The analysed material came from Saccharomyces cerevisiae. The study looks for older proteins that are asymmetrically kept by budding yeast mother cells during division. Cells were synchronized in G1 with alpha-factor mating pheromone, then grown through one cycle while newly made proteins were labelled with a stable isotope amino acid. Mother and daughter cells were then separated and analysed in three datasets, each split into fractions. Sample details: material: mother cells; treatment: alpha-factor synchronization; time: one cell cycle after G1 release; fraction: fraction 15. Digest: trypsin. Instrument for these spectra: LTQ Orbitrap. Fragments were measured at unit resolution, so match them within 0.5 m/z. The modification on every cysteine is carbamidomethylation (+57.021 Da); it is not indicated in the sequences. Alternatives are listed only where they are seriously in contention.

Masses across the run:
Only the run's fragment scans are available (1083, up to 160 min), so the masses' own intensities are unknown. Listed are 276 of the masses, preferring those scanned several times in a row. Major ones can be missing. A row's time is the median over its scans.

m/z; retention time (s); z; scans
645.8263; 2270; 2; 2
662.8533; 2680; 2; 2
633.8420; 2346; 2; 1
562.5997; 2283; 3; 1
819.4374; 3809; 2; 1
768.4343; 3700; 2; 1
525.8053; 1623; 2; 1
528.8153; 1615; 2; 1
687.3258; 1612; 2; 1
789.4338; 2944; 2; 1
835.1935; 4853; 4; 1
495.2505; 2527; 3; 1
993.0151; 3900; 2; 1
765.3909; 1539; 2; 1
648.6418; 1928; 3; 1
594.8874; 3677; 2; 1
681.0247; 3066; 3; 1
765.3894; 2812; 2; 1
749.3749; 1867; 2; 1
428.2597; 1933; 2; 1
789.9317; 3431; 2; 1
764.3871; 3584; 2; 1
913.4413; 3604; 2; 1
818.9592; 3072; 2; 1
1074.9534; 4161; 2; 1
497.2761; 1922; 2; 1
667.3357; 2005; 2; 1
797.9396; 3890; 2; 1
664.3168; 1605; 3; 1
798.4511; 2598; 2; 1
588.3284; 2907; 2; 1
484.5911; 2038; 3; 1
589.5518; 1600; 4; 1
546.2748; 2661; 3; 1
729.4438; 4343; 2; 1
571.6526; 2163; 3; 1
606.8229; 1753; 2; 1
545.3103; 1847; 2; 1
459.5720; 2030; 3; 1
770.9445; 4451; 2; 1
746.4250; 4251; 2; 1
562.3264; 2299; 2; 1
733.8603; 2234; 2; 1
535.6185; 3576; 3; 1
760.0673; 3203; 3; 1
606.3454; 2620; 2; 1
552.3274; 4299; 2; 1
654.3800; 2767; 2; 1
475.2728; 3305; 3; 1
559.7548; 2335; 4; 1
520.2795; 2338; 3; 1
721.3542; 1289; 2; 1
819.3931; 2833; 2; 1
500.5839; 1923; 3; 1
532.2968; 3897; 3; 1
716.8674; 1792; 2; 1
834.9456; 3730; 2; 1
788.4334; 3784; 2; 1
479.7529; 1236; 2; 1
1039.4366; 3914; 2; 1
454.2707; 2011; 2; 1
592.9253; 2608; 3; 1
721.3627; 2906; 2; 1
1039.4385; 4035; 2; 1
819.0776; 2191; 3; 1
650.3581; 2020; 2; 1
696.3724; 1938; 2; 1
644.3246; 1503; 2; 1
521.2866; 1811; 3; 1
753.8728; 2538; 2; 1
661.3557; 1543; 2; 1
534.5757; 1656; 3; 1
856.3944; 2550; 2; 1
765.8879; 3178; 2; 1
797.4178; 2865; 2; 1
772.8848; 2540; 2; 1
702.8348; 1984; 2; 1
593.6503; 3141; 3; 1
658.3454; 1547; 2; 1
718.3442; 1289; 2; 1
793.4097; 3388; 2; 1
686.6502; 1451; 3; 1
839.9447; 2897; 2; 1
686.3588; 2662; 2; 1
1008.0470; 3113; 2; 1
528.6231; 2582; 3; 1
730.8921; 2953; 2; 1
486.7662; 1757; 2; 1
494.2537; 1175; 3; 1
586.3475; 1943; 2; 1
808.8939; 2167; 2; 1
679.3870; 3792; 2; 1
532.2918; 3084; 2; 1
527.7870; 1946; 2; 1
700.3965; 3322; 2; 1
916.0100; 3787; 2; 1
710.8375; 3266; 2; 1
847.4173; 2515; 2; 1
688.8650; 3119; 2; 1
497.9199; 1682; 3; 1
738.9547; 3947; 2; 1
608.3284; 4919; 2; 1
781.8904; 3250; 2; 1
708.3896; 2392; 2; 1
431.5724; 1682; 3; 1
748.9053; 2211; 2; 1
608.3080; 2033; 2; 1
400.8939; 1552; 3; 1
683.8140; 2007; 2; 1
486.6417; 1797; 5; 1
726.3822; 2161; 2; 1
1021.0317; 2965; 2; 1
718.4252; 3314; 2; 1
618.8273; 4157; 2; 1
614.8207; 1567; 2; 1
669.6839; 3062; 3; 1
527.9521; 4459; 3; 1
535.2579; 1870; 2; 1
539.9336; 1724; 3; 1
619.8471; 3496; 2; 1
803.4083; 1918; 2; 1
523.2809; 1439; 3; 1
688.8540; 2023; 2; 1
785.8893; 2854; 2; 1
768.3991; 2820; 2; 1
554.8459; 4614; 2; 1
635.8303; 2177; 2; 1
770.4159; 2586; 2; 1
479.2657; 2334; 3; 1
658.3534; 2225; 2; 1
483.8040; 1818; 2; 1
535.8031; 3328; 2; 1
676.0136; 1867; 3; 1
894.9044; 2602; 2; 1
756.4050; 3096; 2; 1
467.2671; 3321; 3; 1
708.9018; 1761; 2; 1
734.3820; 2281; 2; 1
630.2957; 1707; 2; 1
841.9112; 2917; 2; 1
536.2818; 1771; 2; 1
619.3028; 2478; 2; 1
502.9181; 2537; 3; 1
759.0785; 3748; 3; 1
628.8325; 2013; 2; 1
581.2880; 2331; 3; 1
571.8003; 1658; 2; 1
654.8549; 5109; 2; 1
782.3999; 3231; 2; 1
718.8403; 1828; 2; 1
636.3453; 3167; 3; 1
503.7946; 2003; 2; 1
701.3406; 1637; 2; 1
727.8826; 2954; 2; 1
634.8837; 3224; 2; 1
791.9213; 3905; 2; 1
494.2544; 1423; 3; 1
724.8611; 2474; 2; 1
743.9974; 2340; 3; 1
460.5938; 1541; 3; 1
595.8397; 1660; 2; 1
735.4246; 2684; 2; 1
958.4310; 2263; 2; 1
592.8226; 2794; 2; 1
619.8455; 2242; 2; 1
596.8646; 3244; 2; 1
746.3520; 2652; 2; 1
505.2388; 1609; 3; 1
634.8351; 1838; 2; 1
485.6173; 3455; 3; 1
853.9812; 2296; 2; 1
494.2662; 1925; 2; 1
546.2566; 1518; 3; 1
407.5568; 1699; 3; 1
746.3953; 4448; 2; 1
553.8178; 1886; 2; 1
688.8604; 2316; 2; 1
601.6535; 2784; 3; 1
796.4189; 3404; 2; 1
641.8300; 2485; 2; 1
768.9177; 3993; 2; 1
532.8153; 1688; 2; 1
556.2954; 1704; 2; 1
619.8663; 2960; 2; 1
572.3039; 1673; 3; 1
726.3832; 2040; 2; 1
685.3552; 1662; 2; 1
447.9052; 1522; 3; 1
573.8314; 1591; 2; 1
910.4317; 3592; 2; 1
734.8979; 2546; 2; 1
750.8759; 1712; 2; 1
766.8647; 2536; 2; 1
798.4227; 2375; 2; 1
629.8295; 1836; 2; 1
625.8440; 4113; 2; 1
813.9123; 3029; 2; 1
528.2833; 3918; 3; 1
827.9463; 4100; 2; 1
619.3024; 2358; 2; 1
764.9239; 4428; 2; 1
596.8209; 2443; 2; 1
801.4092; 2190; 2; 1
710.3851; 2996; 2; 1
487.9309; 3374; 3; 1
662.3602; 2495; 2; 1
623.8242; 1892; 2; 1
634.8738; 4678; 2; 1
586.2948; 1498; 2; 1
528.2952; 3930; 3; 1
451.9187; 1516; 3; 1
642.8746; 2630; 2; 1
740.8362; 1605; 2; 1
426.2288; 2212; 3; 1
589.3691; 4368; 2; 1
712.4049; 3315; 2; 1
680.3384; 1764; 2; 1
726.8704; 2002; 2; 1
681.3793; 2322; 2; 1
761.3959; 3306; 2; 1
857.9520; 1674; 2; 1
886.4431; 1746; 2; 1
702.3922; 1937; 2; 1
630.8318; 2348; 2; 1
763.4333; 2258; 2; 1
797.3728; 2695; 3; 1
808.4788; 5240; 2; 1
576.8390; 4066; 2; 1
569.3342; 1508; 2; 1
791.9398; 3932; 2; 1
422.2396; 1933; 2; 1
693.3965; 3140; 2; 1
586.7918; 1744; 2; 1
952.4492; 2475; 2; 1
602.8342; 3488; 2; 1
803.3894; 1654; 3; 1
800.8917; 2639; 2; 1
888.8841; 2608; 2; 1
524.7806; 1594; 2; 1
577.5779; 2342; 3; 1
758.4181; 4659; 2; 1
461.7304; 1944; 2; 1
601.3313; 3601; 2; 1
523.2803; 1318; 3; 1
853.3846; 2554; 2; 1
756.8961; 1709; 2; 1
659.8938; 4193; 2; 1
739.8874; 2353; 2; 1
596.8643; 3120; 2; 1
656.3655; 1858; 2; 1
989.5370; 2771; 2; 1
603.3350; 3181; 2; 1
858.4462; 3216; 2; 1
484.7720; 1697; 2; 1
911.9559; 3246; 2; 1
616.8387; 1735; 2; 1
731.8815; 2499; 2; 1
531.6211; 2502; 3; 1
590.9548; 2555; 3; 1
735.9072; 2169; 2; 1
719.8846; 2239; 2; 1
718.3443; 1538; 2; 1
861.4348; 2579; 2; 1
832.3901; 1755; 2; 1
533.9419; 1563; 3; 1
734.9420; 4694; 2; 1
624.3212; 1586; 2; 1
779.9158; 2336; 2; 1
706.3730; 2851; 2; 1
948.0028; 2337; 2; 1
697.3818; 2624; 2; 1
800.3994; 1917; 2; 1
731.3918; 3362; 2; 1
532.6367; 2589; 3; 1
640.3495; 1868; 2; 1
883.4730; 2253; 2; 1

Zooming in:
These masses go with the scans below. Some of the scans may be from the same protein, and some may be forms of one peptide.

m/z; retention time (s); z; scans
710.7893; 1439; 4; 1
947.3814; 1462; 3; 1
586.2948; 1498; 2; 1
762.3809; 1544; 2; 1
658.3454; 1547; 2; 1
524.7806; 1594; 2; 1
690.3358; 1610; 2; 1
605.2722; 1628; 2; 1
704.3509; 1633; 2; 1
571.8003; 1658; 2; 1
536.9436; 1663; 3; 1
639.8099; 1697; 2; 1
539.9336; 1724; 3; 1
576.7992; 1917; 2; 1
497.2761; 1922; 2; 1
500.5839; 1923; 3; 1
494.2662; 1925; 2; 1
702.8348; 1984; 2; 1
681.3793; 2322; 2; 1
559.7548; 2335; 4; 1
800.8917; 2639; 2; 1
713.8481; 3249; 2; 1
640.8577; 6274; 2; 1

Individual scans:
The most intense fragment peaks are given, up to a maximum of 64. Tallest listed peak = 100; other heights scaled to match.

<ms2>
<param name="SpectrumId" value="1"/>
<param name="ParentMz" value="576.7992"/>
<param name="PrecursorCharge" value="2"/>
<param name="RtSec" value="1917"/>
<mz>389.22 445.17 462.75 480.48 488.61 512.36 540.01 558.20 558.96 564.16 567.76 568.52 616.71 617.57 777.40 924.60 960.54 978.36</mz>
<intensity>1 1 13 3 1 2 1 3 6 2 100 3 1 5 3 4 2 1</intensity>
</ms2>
Shortlist:
  EVFCHSLVR(+6) | 99%
Matched peaks: 480.48 y(4) | 617.57 y(5) | 777.40 y(6) | 924.60 y(7) | 462.75 y(7)++ | 512.36 y(8)++ | 567.76 precursor-H2O++

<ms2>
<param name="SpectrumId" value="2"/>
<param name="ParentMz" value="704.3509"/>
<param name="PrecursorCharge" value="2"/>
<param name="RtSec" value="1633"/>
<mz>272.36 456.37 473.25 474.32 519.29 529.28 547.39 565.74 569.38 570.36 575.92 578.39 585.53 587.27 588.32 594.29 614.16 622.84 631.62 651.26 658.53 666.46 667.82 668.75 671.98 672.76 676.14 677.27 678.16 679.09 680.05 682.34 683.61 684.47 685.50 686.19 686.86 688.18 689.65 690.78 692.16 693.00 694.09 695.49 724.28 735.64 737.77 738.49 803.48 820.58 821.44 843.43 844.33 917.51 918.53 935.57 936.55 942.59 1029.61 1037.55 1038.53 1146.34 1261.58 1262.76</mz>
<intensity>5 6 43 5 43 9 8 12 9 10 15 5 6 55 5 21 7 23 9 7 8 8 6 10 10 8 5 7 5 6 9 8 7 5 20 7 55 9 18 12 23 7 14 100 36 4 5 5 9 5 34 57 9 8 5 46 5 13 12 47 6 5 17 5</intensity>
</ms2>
Shortlist:
  SGIIPSDNQSHPR | 60%
  something unlisted | 40%
Matched peaks: 272.36 y(2) | 738.49 y(6) | 1037.55 y(9) | 519.29 y(9)++ | 575.92 y(10)++ | 695.49 precursor-H2O++ | 1038.53 y(9) M+1

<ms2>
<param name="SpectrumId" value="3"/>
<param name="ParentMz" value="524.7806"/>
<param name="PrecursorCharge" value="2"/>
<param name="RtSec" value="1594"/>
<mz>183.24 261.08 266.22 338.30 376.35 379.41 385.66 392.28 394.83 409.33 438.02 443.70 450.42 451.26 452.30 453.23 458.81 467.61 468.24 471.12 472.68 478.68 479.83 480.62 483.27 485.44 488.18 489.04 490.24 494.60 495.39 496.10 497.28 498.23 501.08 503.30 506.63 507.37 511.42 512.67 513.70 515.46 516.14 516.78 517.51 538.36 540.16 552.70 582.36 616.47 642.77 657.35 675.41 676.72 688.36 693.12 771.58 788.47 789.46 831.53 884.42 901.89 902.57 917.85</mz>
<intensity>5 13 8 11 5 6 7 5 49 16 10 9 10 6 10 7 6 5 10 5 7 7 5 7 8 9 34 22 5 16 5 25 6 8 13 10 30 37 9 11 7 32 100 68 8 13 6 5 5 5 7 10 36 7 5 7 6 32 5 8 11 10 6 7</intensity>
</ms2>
Shortlist:
  MEIHSNLAK(+6) | 98%
Matched peaks: 538.36 y(5) | 675.41 y(6) | 338.30 y(6)++ | 788.47 y(7) | 394.83 y(7)++ | 261.08 b(2) | 511.42 b(4) | 657.35 y(6)-H2O | 450.42 y(8)-H2O++ | 483.27 a(4) | 516.14 precursor-H2O++ | 789.46 y(7) M+1

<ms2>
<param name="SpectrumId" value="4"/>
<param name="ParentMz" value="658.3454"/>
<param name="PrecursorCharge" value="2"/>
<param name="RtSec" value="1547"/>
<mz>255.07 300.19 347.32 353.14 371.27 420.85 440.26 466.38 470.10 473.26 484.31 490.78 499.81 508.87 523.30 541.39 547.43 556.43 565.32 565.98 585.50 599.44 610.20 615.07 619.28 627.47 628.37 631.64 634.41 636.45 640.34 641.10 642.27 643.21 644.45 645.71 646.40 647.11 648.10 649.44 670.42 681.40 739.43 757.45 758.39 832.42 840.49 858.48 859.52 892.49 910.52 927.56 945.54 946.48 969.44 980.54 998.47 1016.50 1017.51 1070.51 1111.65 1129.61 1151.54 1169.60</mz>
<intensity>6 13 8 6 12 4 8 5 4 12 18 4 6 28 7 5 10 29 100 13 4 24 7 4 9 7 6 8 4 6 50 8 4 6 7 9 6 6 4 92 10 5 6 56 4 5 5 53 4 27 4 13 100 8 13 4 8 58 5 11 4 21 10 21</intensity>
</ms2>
Shortlist:
  SVLASTSADHTVK | 99%
Matched peaks: 347.32 y(3) | 484.31 y(4) | 599.44 y(5) | 670.42 y(6) | 757.45 y(7) | 858.48 y(8) | 945.54 y(9) | 473.26 y(9)++ | 1016.50 y(10) | 508.87 y(10)++ | 1129.61 y(11) | 565.32 y(11)++ | 300.19 b(3) | 371.27 b(4) | 646.40 b(7) | 832.42 b(9) | 969.44 b(10) | 1070.51 b(11) | 1169.60 b(12) | 466.38 y(4)-H2O | 739.43 y(7)-H2O | 840.49 y(8)-H2O | 927.56 y(9)-H2O | 998.47 y(10)-H2O | 1111.65 y(11)-H2O | 556.43 y(11)-H2O++ | 440.26 b(5)-H2O | 541.39 b(6)-H2O | 1151.54 b(12)-H2O | 649.44 precursor-H2O++ | 758.39 y(7) M+1 | 859.52 y(8) M+1 | 946.48 y(9) M+1 | 1017.51 y(10) M+1

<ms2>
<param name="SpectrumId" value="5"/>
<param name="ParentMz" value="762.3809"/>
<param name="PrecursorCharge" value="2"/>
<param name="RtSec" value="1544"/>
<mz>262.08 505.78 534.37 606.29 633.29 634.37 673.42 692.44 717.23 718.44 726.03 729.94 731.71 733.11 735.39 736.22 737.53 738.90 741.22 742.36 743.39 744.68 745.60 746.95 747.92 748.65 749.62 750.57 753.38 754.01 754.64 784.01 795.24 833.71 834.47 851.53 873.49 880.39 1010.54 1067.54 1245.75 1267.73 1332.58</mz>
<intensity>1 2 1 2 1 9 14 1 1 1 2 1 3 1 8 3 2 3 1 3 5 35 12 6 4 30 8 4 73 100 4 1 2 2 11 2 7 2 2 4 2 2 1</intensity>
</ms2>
Shortlist:
  QQSLGHEAPTNVSR | 99%
Matched peaks: 673.42 y(6) | 744.68 y(7) | 873.49 y(8) | 1010.54 y(9) | 505.78 y(9)++ | 1067.54 y(10) | 851.53 b(8) | 634.37 b(6)-NH3 | 834.47 b(8)-NH3 | 1245.75 b(12)-NH3 | 753.38 precursor-H2O++ | 745.60 y(7) M+1

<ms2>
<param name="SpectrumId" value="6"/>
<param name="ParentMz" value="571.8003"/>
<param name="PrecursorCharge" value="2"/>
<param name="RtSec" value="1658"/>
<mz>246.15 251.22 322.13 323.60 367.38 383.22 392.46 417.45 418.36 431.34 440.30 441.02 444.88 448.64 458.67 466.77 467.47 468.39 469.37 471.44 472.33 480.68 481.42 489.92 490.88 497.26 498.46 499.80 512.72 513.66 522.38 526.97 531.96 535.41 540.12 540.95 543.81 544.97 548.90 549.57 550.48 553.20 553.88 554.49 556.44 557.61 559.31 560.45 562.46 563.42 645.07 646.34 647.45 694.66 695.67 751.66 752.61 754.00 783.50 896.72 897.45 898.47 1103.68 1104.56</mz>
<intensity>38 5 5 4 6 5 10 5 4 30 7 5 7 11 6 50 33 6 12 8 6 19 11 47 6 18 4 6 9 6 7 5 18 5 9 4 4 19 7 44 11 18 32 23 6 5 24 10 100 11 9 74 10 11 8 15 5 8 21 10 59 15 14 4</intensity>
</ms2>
Shortlist:
  VFLHPTSDAR | 99%
Matched peaks: 246.15 y(2) | 646.34 y(6) | 323.60 y(6)++ | 783.50 y(7) | 392.46 y(7)++ | 522.38 y(9)++ | 497.26 b(4) | 897.45 b(8) | 469.37 a(4) | 562.46 precursor-H2O++ | 498.46 b(4) M+1 | 647.45 y(6) M+1 | 898.47 b(8) M+1

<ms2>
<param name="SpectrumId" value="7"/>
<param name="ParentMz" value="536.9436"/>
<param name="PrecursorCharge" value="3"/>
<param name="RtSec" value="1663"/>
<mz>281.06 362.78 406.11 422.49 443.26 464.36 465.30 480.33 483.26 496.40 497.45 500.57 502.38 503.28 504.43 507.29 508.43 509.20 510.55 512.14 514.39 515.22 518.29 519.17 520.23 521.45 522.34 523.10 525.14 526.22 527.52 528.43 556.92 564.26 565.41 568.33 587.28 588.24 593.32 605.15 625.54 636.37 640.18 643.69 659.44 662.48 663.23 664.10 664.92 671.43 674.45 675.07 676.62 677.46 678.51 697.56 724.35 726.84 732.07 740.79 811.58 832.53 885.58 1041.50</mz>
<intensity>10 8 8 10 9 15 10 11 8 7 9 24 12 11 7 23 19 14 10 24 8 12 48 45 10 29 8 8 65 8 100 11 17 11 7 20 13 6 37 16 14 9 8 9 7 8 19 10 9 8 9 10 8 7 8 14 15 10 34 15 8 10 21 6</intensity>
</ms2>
Shortlist:
  RPPEIMSTEAHVNK | 99%
Matched peaks: 568.33 y(5) | 885.58 y(8) | 443.26 y(8)++ | 678.51 y(12)++ | 726.84 y(13)++ | 480.33 b(4) | 593.32 b(5) | 724.35 b(6) | 362.78 b(6)++ | 406.11 b(7)++ | 1041.50 b(9) | 521.45 b(9)++ | 625.54 b(11)++ | 675.07 b(12)++ | 732.07 b(13)++

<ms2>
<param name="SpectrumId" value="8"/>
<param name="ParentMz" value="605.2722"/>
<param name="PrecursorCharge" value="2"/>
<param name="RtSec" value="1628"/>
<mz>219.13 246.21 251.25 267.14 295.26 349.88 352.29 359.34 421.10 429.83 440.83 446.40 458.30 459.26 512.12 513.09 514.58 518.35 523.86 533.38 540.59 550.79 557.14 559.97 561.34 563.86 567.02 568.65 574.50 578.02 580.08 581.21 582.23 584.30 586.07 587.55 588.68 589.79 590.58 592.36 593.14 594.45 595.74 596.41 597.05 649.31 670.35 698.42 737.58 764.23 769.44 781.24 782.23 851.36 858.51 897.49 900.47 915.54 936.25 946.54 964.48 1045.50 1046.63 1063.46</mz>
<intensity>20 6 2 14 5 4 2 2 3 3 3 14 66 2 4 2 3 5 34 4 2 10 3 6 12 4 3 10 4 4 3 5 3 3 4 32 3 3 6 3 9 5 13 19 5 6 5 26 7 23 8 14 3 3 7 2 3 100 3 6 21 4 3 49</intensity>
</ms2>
Shortlist:
  YMGCHDSIVK | 99%
Matched peaks: 246.21 y(2) | 359.34 y(3) | 446.40 y(4) | 561.34 y(5) | 698.42 y(6) | 858.51 y(7) | 429.83 y(7)++ | 915.54 y(8) | 458.30 y(8)++ | 523.86 y(9)++ | 295.26 b(2) | 352.29 b(3) | 512.12 b(4) | 649.31 b(5) | 764.23 b(6) | 851.36 b(7) | 964.48 b(8) | 1063.46 b(9) | 897.49 y(8)-H2O | 1045.50 b(9)-H2O | 267.14 a(2) | 596.41 precursor-H2O++

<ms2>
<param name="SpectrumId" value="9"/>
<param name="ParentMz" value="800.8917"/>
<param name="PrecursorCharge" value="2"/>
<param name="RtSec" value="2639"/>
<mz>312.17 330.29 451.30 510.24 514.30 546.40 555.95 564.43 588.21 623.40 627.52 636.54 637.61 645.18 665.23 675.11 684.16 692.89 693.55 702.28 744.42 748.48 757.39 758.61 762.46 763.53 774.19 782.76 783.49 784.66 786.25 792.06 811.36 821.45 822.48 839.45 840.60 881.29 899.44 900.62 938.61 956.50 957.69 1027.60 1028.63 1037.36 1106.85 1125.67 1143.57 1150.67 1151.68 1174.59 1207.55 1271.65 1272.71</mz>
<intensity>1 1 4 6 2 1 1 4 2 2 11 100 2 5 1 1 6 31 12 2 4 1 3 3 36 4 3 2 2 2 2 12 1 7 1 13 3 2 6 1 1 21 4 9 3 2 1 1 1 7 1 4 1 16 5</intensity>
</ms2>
Shortlist:
  SELPFAGHPTIGSCK | 99%
Matched peaks: 451.30 y(4) | 564.43 y(5) | 762.46 y(7) | 899.44 y(8) | 956.50 y(9) | 1027.60 y(10) | 514.30 y(10)++ | 1174.59 y(11) | 1271.65 y(12) | 636.54 y(12)++ | 692.89 y(13)++ | 757.39 y(14)++ | 839.45 b(8) | 1150.67 b(11) | 744.42 y(7)-H2O | 821.45 b(8)-H2O | 627.52 y(12)-H2O++ or b(6)-H2O | 792.06 precursor-H2O++ | 763.53 y(7) M+1 | 822.48 b(8)-H2O M+1 | 840.60 b(8) M+1 | 900.62 y(8) M+1 | 957.69 y(9) M+1 | 1028.63 y(10) M+1 | 1151.68 b(11) M+1 | 1272.71 y(12) M+1

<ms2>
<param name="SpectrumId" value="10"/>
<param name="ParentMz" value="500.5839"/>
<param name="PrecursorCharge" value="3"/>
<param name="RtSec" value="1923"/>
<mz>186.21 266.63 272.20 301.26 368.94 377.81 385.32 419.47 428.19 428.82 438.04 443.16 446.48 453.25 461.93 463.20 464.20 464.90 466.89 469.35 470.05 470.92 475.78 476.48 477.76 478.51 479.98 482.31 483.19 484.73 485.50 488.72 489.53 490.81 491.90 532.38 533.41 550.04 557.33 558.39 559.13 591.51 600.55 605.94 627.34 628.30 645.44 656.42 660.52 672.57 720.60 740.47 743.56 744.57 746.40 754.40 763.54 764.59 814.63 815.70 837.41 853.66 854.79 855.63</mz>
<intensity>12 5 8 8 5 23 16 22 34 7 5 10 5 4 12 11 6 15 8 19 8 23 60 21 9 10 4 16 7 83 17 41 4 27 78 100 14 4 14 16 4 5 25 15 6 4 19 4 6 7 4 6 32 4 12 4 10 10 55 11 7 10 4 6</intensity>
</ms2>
Shortlist:
  YHSHNDTIFIPR | 99%
Matched peaks: 272.20 y(2) | 385.32 y(3) | 532.38 y(4) | 645.44 y(5) | 746.40 y(6) | 488.72 y(8)++ | 600.55 y(10)++ | 301.26 b(2) | 754.40 b(6) | 377.81 b(6)++ | 428.19 b(7)++ | 484.73 b(8)++ | 558.39 b(9)++ | 837.41 b(7)-H2O | 475.78 b(8)-H2O++ | 605.94 b(10)-H2O++ | 533.41 y(4) M+1

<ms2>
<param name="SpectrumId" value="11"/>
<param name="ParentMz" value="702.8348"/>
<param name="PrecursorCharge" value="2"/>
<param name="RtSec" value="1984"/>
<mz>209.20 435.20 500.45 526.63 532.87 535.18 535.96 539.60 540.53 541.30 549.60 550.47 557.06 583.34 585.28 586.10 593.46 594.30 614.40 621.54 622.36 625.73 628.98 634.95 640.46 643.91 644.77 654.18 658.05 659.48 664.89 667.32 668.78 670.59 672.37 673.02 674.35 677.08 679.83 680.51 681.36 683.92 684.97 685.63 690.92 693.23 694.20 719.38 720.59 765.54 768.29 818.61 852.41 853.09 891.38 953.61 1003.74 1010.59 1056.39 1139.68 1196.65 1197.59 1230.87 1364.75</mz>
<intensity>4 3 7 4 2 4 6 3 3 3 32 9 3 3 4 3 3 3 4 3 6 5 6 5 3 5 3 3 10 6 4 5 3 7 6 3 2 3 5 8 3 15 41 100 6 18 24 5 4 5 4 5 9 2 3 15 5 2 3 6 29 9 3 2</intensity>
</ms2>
Shortlist:
  AHGWTSAGAYEVR | 99%
Matched peaks: 765.54 y(7) | 852.41 y(8) | 953.61 y(9) | 1139.68 y(10) | 1196.65 y(11) | 209.20 b(2) | 640.46 b(6) | 768.29 b(8) | 535.18 b(5)-H2O | 622.36 b(6)-H2O | 1197.59 y(11) M+1

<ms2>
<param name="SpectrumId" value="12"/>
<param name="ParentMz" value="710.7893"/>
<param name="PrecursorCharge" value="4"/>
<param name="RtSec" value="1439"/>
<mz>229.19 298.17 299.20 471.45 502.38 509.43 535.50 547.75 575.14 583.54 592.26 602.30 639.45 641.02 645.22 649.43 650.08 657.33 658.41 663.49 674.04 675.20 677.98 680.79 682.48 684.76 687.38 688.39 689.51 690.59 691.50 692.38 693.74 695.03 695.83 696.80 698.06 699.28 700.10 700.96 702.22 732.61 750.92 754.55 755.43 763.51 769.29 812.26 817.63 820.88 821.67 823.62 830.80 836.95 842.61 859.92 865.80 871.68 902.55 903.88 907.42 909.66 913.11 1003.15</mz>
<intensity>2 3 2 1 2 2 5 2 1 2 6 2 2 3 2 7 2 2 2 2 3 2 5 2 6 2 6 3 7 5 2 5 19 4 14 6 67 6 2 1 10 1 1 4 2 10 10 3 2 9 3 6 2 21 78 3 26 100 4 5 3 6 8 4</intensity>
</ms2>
Shortlist:
  NNSGYYHNSYDNNNNSNNPGSNSHR | 99%
Matched peaks: 902.55 y(16)++ | 1003.15 y(18)++ | 769.29 y(20)+++ | 842.61 y(22)+++ | 871.68 y(23)+++ | 229.19 b(2) | 298.17 b(3)-H2O | 763.51 y(14)++ or b(13)-H2O++ | 865.80 y(23)-H2O+++ or y(23)-NH3+++

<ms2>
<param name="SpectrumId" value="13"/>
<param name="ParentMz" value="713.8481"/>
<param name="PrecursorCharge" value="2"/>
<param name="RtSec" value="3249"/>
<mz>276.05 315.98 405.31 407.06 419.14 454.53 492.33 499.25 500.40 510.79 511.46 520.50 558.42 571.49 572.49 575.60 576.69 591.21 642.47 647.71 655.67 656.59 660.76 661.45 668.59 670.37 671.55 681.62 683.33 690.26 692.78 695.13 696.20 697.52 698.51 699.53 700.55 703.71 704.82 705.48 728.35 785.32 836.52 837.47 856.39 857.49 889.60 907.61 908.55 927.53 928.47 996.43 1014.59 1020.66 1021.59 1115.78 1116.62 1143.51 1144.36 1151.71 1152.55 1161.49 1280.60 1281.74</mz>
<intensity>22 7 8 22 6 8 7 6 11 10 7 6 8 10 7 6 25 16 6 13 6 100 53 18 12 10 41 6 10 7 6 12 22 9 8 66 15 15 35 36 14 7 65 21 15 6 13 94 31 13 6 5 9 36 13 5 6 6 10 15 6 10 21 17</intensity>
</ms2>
Shortlist:
  DCMIAHGAASFLK(+6) | 99%
Matched peaks: 500.40 y(4) | 571.49 y(5) | 642.47 y(6) | 699.53 y(7) | 836.52 y(8) | 907.61 y(9) | 454.53 y(9)++ | 1020.66 y(10) | 510.79 y(10)++ | 1151.71 y(11) | 576.69 y(11)++ | 656.59 y(12)++ | 276.05 b(2) | 407.06 b(3) | 591.21 b(5) | 728.35 b(6) | 785.32 b(7) | 856.39 b(8) | 927.53 b(9) | 1014.59 b(10) | 1161.49 b(11) | 889.60 y(9)-H2O | 996.43 b(10)-H2O | 1143.51 b(11)-H2O | 492.33 a(4) | 704.82 precursor-H2O++ | 700.55 y(7) M+1 | 837.47 y(8) M+1 | 857.49 b(8) M+1 | 908.55 y(9) M+1 | 928.47 b(9) M+1 | 1021.59 y(10) M+1 | 1152.55 y(11) M+1

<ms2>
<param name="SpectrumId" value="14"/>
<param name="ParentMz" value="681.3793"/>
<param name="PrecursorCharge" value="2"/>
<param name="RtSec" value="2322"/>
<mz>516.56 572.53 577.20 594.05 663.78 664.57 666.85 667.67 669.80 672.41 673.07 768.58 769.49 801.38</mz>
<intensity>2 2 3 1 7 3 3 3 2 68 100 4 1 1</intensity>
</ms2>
Shortlist:
  QNDHVGIILAGPK | 60%
  something unlisted | 40%
Matched peaks: 768.58 y(8) | 577.20 b(5)-NH3 | 672.41 precursor-H2O++ | 769.49 y(8) M+1

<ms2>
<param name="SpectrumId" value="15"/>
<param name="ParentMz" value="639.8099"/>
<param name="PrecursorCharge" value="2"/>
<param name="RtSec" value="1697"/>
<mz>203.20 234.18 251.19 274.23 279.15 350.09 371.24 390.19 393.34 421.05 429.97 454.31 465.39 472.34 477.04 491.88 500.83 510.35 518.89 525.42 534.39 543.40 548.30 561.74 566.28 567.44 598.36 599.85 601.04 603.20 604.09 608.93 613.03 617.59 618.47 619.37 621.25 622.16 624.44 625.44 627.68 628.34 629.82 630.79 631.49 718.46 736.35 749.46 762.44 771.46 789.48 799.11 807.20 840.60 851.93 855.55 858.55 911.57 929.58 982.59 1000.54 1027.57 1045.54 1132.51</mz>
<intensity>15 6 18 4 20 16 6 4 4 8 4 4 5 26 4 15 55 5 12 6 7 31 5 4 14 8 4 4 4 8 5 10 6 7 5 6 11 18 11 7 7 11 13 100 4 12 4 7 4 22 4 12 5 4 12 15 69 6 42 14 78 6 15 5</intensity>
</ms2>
Shortlist:
  FMAASEVATHSK | 99%
Matched peaks: 234.18 y(2) | 371.24 y(3) | 472.34 y(4) | 543.40 y(5) | 771.46 y(7) | 858.55 y(8) | 429.97 y(8)++ | 929.58 y(9) | 465.39 y(9)++ | 1000.54 y(10) | 500.83 y(10)++ | 566.28 y(11)++ | 279.15 b(2) | 350.09 b(3) | 736.35 b(7) | 1045.54 b(10) | 1132.51 b(11) | 454.31 y(4)-H2O | 525.42 y(5)-H2O | 624.44 y(6)-H2O | 911.57 y(9)-H2O | 982.59 y(10)-H2O | 491.88 y(10)-H2O++ | 619.37 b(6)-H2O | 718.46 b(7)-H2O | 789.48 b(8)-H2O | 1027.57 b(10)-H2O | 251.19 a(2) | 393.34 a(4) | 421.05 y(8)-H2O++ or b(4) | 630.79 precursor-H2O++

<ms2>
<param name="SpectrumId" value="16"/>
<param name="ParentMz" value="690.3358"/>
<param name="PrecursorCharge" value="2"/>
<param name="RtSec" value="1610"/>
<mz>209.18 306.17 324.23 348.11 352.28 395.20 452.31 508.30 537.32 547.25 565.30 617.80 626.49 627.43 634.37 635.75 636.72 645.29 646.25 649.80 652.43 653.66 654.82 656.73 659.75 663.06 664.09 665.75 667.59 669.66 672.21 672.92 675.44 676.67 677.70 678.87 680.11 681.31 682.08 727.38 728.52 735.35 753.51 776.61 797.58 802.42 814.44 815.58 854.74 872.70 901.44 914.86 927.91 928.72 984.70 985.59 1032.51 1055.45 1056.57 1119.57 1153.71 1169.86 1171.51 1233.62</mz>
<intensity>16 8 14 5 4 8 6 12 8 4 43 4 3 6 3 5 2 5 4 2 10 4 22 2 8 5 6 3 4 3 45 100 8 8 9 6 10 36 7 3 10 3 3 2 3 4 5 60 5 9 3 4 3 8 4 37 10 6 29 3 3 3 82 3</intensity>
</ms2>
Shortlist:
  AHDAGISTLCSNK(+6) | 99%
Matched peaks: 627.43 y(5) | 728.52 y(6) | 815.58 y(7) | 985.59 y(9) | 1056.57 y(10) | 1171.51 y(11) | 654.82 y(12)++ | 209.18 b(2) | 324.23 b(3) | 395.20 b(4) | 452.31 b(5) | 565.30 b(6) | 652.43 b(7) | 753.51 b(8) | 1153.71 y(11)-H2O | 306.17 b(3)-H2O | 547.25 b(6)-H2O | 634.37 b(7)-H2O | 735.35 b(8)-H2O | 537.32 a(6) | 681.31 precursor-H2O++

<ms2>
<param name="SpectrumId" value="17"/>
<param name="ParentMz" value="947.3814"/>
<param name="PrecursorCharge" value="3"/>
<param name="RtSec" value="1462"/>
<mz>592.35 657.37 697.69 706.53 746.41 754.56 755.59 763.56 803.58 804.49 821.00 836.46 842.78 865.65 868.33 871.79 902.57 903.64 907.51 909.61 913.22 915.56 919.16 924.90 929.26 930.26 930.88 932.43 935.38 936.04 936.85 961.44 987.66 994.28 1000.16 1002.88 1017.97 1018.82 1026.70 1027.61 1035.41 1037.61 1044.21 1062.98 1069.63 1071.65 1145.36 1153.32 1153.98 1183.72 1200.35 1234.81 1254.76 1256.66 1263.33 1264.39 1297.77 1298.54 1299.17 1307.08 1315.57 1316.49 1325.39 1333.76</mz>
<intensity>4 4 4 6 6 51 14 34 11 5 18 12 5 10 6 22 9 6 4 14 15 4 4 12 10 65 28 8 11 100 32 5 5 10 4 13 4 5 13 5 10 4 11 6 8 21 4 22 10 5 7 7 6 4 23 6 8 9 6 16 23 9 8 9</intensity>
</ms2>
The same neutral mass as scan 12, in a different charge state and at about the same time. Recurring here: scan 12's y(16)++, y(18)++ and y(23)+++.
Shortlist:
  NNSGYYHNSYDNNNNSNNPGSNSHR | 99%
Matched peaks: 657.37 y(6) | 754.56 y(7) | 1069.63 y(10) | 763.56 y(14)++ | 902.57 y(16)++ | 1002.88 y(18)++ | 1071.65 y(19)++ | 1153.32 y(20)++ | 1234.81 y(21)++ | 1263.33 y(22)++ | 871.79 y(23)+++ | 909.61 y(24)+++ | 836.46 b(7) | 1037.61 b(9) | 1315.57 b(11) | 930.26 b(16)++ | 1044.21 b(18)++ | 1333.76 b(24)++ | 932.43 b(8)-H2O | 1298.54 b(11)-NH3 | 755.59 y(7) M+1 | 1316.49 b(11) M+1

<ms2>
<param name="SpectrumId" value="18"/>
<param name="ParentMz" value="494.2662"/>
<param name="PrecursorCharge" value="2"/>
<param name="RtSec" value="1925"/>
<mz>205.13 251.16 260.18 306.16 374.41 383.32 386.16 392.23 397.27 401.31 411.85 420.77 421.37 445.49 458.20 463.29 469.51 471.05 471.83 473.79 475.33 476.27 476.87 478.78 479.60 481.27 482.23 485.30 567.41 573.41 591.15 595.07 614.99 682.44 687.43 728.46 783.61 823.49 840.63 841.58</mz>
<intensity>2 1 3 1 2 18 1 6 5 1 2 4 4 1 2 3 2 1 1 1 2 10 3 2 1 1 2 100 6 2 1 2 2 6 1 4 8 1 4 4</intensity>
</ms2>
Shortlist:
  FGTDAVHLK | 99%
Matched peaks: 260.18 y(2) | 397.27 y(3) | 567.41 y(5) | 682.44 y(6) | 783.61 y(7) | 392.23 y(7)++ | 840.63 y(8) | 420.77 y(8)++ | 728.46 b(7) | 383.32 y(7)-H2O++ | 573.41 b(6)-H2O | 485.30 precursor-H2O++

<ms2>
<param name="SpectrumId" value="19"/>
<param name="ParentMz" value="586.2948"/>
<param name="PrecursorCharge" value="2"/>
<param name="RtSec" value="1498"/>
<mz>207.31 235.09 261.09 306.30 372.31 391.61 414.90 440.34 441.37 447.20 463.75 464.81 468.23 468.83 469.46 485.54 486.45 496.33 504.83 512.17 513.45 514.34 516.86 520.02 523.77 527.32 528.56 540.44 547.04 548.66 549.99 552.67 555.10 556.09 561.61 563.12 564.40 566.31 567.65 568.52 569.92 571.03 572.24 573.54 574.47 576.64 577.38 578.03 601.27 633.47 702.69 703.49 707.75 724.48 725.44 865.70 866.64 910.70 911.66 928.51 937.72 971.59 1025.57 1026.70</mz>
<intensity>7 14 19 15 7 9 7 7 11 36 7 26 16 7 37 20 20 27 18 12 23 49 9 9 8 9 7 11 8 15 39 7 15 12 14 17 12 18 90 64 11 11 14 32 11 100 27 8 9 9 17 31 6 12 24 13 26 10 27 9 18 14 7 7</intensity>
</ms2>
Shortlist:
  YAAYLHGENK(+6) | 30%
  something unlisted | 70%
Matched peaks: 703.49 y(6) | 866.64 y(7) | 937.72 y(8) | 235.09 b(2) | 306.30 b(3) | 469.46 b(4) | 564.40 b(5)-H2O | 207.31 a(2) | 441.37 a(4) | 577.38 precursor-H2O++

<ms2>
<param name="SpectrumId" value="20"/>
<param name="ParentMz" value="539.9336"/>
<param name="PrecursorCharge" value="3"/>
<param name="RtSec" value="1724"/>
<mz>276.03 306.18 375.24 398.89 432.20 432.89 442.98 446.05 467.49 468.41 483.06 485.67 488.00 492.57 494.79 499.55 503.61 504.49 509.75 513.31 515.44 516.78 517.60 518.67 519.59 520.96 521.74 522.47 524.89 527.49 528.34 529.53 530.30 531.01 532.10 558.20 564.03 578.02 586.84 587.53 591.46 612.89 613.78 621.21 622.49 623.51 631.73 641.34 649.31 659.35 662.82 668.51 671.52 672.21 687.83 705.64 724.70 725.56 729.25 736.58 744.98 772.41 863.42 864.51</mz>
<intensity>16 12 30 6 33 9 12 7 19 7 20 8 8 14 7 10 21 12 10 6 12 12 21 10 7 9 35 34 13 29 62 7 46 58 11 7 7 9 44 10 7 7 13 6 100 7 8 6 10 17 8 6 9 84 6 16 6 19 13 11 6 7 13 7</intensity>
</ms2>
Shortlist:
  CDVAVNYAGGLHHAK(+6) | 99%
Matched peaks: 668.51 y(6) | 725.56 y(7) | 398.89 y(8)++ | 586.84 y(11)++ | 622.49 y(12)++ | 672.21 y(13)++ | 276.03 b(2) | 375.24 b(3) | 659.35 b(6) | 641.34 b(6)-H2O

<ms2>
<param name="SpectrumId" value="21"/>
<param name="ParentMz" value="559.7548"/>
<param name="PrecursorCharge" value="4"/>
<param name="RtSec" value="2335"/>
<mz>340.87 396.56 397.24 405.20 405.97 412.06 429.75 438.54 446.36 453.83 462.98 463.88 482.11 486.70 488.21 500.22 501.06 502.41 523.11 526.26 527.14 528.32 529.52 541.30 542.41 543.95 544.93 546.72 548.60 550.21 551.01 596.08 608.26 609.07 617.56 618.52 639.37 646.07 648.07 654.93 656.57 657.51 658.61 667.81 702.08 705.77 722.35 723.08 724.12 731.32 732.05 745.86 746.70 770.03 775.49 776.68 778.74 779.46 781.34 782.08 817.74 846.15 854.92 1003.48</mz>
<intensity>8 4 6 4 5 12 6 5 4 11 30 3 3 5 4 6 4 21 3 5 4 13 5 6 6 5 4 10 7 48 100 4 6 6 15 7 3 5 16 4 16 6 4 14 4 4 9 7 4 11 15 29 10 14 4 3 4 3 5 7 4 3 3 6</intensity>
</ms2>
Shortlist:
  GGGHHSFEDAHTPMLQMYSK(+6) | 70%
  something unlisted | 30%
Matched peaks: 775.49 y(6) | 1003.48 y(8) | 502.41 y(8)++ | 462.98 b(9)++ | 617.56 b(12)++ | 412.06 b(12)+++ | 731.32 b(14)++ | 648.07 y(11)-H2O++ | 770.03 y(13)-H2O++ | 722.35 b(14)-H2O++ | 453.83 y(7)++ or b(9)-H2O++

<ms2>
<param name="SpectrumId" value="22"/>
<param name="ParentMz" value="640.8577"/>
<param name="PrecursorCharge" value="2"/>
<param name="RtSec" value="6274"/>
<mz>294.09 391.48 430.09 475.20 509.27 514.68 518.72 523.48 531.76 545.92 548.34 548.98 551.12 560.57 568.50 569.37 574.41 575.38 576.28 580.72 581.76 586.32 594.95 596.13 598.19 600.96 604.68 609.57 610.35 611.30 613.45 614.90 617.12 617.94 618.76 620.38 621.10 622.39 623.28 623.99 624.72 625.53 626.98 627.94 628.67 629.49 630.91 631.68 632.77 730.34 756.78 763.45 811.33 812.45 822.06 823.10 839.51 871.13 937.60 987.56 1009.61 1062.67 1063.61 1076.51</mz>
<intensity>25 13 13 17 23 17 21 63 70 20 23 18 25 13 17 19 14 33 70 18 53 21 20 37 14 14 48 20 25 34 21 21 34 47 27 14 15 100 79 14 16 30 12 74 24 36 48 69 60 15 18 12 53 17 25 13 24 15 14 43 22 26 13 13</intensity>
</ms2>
Shortlist: no peptide assigned

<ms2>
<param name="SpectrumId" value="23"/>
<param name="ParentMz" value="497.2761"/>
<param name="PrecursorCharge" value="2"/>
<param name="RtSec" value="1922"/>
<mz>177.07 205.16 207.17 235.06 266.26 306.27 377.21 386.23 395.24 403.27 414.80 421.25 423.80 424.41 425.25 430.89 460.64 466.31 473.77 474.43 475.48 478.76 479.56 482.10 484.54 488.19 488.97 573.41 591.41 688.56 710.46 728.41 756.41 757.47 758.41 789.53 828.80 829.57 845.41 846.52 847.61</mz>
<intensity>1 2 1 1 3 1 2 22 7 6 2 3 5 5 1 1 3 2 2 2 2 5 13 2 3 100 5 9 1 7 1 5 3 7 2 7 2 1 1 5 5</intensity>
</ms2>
Compared with scan 18, the neutral mass is about 6.02 Da heavier. The peaks in common include that scan's b(7). Moved by the same mass, divided by the ion's charge: scan 18's y(2) to 266.26, y(5) to 573.41, y(6) to 688.56, y(7) to 789.53, y(7)++ to 395.24.
Shortlist:
  FGTDAVHLK(+6) | 99%
Matched peaks: 266.26 y(2) | 573.41 y(5) | 688.56 y(6) | 789.53 y(7) | 395.24 y(7)++ | 846.52 y(8) | 423.80 y(8)++ | 205.16 b(2) | 421.25 b(4) | 728.41 b(7) | 386.23 y(3)-NH3 or y(7)-H2O++ | 488.19 precursor-H2O++

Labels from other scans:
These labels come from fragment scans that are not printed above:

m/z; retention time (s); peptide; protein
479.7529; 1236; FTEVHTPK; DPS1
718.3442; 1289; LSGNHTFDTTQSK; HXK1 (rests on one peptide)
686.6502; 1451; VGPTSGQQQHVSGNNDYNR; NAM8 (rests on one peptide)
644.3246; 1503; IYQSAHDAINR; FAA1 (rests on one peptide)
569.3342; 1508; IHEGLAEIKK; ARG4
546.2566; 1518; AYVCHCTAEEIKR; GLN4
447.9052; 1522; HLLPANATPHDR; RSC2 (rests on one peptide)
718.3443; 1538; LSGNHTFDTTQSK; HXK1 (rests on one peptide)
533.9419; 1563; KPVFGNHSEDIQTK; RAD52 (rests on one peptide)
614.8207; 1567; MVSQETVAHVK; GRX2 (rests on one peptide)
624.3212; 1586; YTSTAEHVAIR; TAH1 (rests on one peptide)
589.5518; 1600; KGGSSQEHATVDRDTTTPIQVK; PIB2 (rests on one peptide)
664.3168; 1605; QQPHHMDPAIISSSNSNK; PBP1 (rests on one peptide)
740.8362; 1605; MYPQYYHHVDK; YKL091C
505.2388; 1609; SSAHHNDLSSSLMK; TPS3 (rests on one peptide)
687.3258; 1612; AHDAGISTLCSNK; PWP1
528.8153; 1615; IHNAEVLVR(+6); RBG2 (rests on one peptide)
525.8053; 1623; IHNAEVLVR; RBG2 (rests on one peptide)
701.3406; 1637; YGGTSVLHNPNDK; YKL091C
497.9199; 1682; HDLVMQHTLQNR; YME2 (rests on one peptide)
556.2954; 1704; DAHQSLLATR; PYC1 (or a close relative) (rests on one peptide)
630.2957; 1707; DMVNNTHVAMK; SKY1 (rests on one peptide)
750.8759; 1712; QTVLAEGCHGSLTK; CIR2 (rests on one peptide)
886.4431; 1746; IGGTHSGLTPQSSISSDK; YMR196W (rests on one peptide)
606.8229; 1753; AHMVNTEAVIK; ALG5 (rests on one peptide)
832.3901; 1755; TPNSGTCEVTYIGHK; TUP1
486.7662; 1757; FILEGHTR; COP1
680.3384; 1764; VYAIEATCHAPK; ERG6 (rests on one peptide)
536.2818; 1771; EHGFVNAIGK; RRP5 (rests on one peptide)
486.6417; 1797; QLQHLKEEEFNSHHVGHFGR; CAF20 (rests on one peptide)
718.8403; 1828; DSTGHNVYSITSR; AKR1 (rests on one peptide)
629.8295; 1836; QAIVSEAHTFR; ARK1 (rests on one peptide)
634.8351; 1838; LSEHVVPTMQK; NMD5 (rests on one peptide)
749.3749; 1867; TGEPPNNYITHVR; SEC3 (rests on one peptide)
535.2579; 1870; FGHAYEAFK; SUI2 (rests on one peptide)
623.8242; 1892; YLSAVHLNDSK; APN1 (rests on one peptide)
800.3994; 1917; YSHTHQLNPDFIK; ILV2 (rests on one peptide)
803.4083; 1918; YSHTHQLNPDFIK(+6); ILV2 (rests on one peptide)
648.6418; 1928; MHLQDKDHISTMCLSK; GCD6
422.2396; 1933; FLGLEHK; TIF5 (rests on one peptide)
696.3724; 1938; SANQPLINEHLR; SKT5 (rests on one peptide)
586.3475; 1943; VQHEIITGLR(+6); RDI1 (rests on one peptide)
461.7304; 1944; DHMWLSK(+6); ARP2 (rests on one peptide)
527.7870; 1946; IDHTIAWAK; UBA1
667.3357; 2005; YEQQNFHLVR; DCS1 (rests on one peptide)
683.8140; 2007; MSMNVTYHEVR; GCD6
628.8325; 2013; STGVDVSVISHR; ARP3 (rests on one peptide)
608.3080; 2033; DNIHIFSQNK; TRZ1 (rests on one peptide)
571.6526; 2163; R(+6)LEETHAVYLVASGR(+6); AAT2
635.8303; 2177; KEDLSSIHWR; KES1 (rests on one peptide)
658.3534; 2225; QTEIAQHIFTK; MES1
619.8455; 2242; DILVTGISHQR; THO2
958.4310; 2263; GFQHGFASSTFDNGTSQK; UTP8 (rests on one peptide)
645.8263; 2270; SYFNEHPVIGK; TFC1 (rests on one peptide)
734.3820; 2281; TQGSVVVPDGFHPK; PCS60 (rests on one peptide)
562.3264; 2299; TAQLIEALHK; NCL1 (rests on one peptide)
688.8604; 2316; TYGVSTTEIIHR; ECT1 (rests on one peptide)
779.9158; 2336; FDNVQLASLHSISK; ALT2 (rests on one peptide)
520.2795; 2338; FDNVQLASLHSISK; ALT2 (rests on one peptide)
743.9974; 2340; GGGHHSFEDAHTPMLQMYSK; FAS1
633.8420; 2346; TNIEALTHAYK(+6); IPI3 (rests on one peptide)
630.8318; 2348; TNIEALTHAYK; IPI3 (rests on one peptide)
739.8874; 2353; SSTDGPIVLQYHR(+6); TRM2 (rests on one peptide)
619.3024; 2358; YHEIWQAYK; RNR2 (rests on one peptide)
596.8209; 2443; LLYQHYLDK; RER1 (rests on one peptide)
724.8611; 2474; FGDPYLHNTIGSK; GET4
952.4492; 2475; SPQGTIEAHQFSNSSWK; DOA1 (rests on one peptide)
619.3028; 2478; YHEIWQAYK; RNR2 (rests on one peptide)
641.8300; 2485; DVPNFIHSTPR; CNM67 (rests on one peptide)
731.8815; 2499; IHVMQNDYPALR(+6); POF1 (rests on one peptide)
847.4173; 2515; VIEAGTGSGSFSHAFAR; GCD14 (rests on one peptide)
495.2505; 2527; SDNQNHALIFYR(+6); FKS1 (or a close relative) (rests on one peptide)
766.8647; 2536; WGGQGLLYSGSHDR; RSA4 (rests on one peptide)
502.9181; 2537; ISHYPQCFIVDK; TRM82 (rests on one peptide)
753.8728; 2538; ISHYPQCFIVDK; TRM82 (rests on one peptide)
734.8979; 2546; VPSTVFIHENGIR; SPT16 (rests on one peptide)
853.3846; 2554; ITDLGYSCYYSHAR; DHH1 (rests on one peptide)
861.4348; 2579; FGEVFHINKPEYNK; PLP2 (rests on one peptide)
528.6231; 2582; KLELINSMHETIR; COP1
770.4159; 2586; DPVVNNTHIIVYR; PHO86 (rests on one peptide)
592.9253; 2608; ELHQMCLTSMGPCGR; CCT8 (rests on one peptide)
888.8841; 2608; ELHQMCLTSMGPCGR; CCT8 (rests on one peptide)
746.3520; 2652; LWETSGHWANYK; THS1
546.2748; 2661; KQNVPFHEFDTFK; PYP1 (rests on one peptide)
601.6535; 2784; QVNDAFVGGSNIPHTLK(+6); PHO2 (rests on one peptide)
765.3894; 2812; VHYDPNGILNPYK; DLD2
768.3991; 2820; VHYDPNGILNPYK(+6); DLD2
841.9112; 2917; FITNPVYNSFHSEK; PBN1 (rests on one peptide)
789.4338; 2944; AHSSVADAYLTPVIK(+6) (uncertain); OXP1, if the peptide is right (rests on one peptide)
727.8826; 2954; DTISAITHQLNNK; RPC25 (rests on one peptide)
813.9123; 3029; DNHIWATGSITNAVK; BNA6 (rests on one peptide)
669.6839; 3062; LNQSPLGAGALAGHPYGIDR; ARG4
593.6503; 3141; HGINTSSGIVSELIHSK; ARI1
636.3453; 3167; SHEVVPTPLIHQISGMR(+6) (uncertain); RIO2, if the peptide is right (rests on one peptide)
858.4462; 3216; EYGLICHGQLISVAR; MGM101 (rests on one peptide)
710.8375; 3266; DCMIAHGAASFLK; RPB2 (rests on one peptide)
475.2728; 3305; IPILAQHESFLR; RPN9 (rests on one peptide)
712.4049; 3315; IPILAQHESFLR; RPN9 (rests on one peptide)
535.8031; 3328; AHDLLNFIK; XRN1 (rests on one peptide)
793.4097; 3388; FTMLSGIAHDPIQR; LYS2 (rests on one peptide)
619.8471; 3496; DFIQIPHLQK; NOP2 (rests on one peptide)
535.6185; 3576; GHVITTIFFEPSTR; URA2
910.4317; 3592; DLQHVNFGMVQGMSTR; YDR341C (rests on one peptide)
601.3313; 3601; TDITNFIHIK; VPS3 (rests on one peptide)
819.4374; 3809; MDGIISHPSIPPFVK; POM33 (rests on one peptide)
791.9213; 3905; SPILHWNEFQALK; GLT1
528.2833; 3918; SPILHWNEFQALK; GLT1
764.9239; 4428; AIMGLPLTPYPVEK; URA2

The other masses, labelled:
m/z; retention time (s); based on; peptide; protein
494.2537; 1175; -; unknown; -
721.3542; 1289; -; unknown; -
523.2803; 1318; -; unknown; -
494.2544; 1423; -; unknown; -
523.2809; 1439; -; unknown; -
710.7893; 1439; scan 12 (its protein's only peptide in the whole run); NNSGYYHNSYDNNNNSNNPGSNSHR; SSD1 (rests on one peptide)
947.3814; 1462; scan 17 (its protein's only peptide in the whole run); NNSGYYHNSYDNNNNSNNPGSNSHR; SSD1 (rests on one peptide)
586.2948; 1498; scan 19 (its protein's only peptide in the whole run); YAAYLHGENK(+6) (only a guess); NAB3, if the peptide is right (rests on one peptide)
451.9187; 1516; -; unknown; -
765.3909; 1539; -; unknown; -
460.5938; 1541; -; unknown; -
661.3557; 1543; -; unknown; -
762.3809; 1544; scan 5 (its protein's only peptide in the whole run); QQSLGHEAPTNVSR; GYP5 (rests on one peptide)
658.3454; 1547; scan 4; SVLASTSADHTVK; PWP1
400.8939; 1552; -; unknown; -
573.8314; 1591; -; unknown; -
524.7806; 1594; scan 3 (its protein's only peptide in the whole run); MEIHSNLAK(+6); NUS1 (rests on one peptide)
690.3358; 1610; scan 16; AHDAGISTLCSNK(+6); PWP1
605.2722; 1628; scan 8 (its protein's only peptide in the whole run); YMGCHDSIVK; MDN1 (rests on one peptide)
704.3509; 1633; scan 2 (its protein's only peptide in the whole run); SGIIPSDNQSHPR (uncertain); LYS14, if the peptide is right (rests on one peptide)
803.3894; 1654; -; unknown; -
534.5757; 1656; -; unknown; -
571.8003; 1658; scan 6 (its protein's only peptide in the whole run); VFLHPTSDAR; GYP7 (rests on one peptide)
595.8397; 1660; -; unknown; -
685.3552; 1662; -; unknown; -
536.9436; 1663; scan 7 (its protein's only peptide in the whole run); RPPEIMSTEAHVNK; SIR4 (rests on one peptide)
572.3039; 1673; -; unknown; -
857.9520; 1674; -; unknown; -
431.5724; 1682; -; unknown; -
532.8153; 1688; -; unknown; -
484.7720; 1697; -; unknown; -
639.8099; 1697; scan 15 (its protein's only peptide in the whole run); FMAASEVATHSK; PRP8 (rests on one peptide)
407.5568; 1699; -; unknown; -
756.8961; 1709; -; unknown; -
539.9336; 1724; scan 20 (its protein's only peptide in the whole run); CDVAVNYAGGLHHAK(+6); RPD3 (rests on one peptide)
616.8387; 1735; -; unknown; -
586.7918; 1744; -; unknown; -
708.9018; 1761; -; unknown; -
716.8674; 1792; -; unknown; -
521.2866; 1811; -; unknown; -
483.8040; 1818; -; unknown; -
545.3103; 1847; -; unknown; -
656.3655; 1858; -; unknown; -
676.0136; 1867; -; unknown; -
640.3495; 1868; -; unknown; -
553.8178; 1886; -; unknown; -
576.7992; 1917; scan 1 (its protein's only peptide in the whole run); EVFCHSLVR(+6); VAS1 (rests on one peptide)
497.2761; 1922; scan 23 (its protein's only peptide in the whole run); FGTDAVHLK(+6); EFM1 (rests on one peptide)
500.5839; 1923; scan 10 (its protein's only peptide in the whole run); YHSHNDTIFIPR; HSL7 (rests on one peptide)
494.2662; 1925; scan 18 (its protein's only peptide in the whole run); FGTDAVHLK; EFM1 (rests on one peptide)
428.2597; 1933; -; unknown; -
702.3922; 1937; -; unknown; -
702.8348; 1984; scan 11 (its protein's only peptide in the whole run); AHGWTSAGAYEVR; SWH1 (rests on one peptide)
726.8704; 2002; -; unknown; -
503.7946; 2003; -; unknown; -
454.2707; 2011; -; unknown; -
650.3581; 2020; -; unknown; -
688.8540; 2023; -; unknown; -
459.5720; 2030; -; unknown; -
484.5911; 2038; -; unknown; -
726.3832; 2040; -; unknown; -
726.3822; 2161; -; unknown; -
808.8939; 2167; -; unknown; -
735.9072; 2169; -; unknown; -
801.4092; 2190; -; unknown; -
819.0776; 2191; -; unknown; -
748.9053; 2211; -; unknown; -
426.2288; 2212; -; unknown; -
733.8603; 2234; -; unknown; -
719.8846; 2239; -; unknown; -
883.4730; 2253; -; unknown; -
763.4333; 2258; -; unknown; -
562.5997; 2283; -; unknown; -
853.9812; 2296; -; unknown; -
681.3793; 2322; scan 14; QNDHVGIILAGPK (uncertain); YHI9, if the peptide is right
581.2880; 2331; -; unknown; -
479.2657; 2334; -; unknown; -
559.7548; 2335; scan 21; GGGHHSFEDAHTPMLQMYSK(+6) (uncertain); FAS1, if the peptide is right
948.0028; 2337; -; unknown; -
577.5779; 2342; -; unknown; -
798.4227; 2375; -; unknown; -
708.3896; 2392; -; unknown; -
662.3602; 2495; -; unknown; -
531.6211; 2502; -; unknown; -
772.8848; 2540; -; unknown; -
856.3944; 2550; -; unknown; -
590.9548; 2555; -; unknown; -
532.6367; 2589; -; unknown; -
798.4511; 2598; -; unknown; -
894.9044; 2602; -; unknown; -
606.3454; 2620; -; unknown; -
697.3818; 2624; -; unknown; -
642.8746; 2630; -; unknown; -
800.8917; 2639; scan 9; SELPFAGHPTIGSCK; YHI9
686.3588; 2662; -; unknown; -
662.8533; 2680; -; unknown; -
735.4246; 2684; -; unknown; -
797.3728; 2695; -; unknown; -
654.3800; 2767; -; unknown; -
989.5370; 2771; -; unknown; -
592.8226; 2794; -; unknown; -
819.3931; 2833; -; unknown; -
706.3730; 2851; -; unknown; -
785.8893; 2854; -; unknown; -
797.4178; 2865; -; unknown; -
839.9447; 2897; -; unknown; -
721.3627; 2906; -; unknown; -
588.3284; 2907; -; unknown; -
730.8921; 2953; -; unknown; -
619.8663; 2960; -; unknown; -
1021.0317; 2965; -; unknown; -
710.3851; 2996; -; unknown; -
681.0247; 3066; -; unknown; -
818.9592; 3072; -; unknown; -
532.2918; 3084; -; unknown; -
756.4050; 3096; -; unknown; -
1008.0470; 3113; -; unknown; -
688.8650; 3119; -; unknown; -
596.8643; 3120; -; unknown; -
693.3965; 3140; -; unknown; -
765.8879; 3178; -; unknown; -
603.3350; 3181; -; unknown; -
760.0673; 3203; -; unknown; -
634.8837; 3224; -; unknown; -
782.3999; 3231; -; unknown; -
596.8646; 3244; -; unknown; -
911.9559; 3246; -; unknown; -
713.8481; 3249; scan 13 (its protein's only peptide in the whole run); DCMIAHGAASFLK(+6); RPB2 (rests on one peptide)
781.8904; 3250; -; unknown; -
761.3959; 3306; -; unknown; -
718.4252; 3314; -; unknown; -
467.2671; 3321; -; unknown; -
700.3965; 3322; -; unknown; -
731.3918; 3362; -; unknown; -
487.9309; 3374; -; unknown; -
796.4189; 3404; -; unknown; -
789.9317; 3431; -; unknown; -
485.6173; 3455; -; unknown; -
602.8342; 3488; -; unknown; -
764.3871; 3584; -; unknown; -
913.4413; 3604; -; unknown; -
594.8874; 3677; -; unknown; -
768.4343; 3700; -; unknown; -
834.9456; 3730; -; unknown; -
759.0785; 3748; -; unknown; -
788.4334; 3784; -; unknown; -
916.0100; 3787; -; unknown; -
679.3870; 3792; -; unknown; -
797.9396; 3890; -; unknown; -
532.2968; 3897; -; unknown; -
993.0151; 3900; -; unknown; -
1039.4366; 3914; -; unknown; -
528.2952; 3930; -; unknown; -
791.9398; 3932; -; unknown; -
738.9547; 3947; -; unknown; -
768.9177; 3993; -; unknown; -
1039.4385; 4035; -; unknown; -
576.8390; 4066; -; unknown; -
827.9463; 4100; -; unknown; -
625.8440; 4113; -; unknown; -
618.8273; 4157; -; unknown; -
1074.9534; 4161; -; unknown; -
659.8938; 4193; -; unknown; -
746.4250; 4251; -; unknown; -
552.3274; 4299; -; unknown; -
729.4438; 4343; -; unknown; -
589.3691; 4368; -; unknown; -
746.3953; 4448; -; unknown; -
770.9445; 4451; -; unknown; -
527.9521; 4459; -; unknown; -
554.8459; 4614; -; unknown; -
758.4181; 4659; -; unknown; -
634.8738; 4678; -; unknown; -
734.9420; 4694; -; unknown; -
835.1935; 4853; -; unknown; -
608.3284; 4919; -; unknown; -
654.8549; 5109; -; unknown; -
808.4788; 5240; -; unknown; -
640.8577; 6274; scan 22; unknown; -

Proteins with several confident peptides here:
- Scans 4 and 16: 2 peptides of Periodic tryptophan protein 1 (PWP1, P21304). These scans cover residues 300-312 and 420-432 of its 576 residues.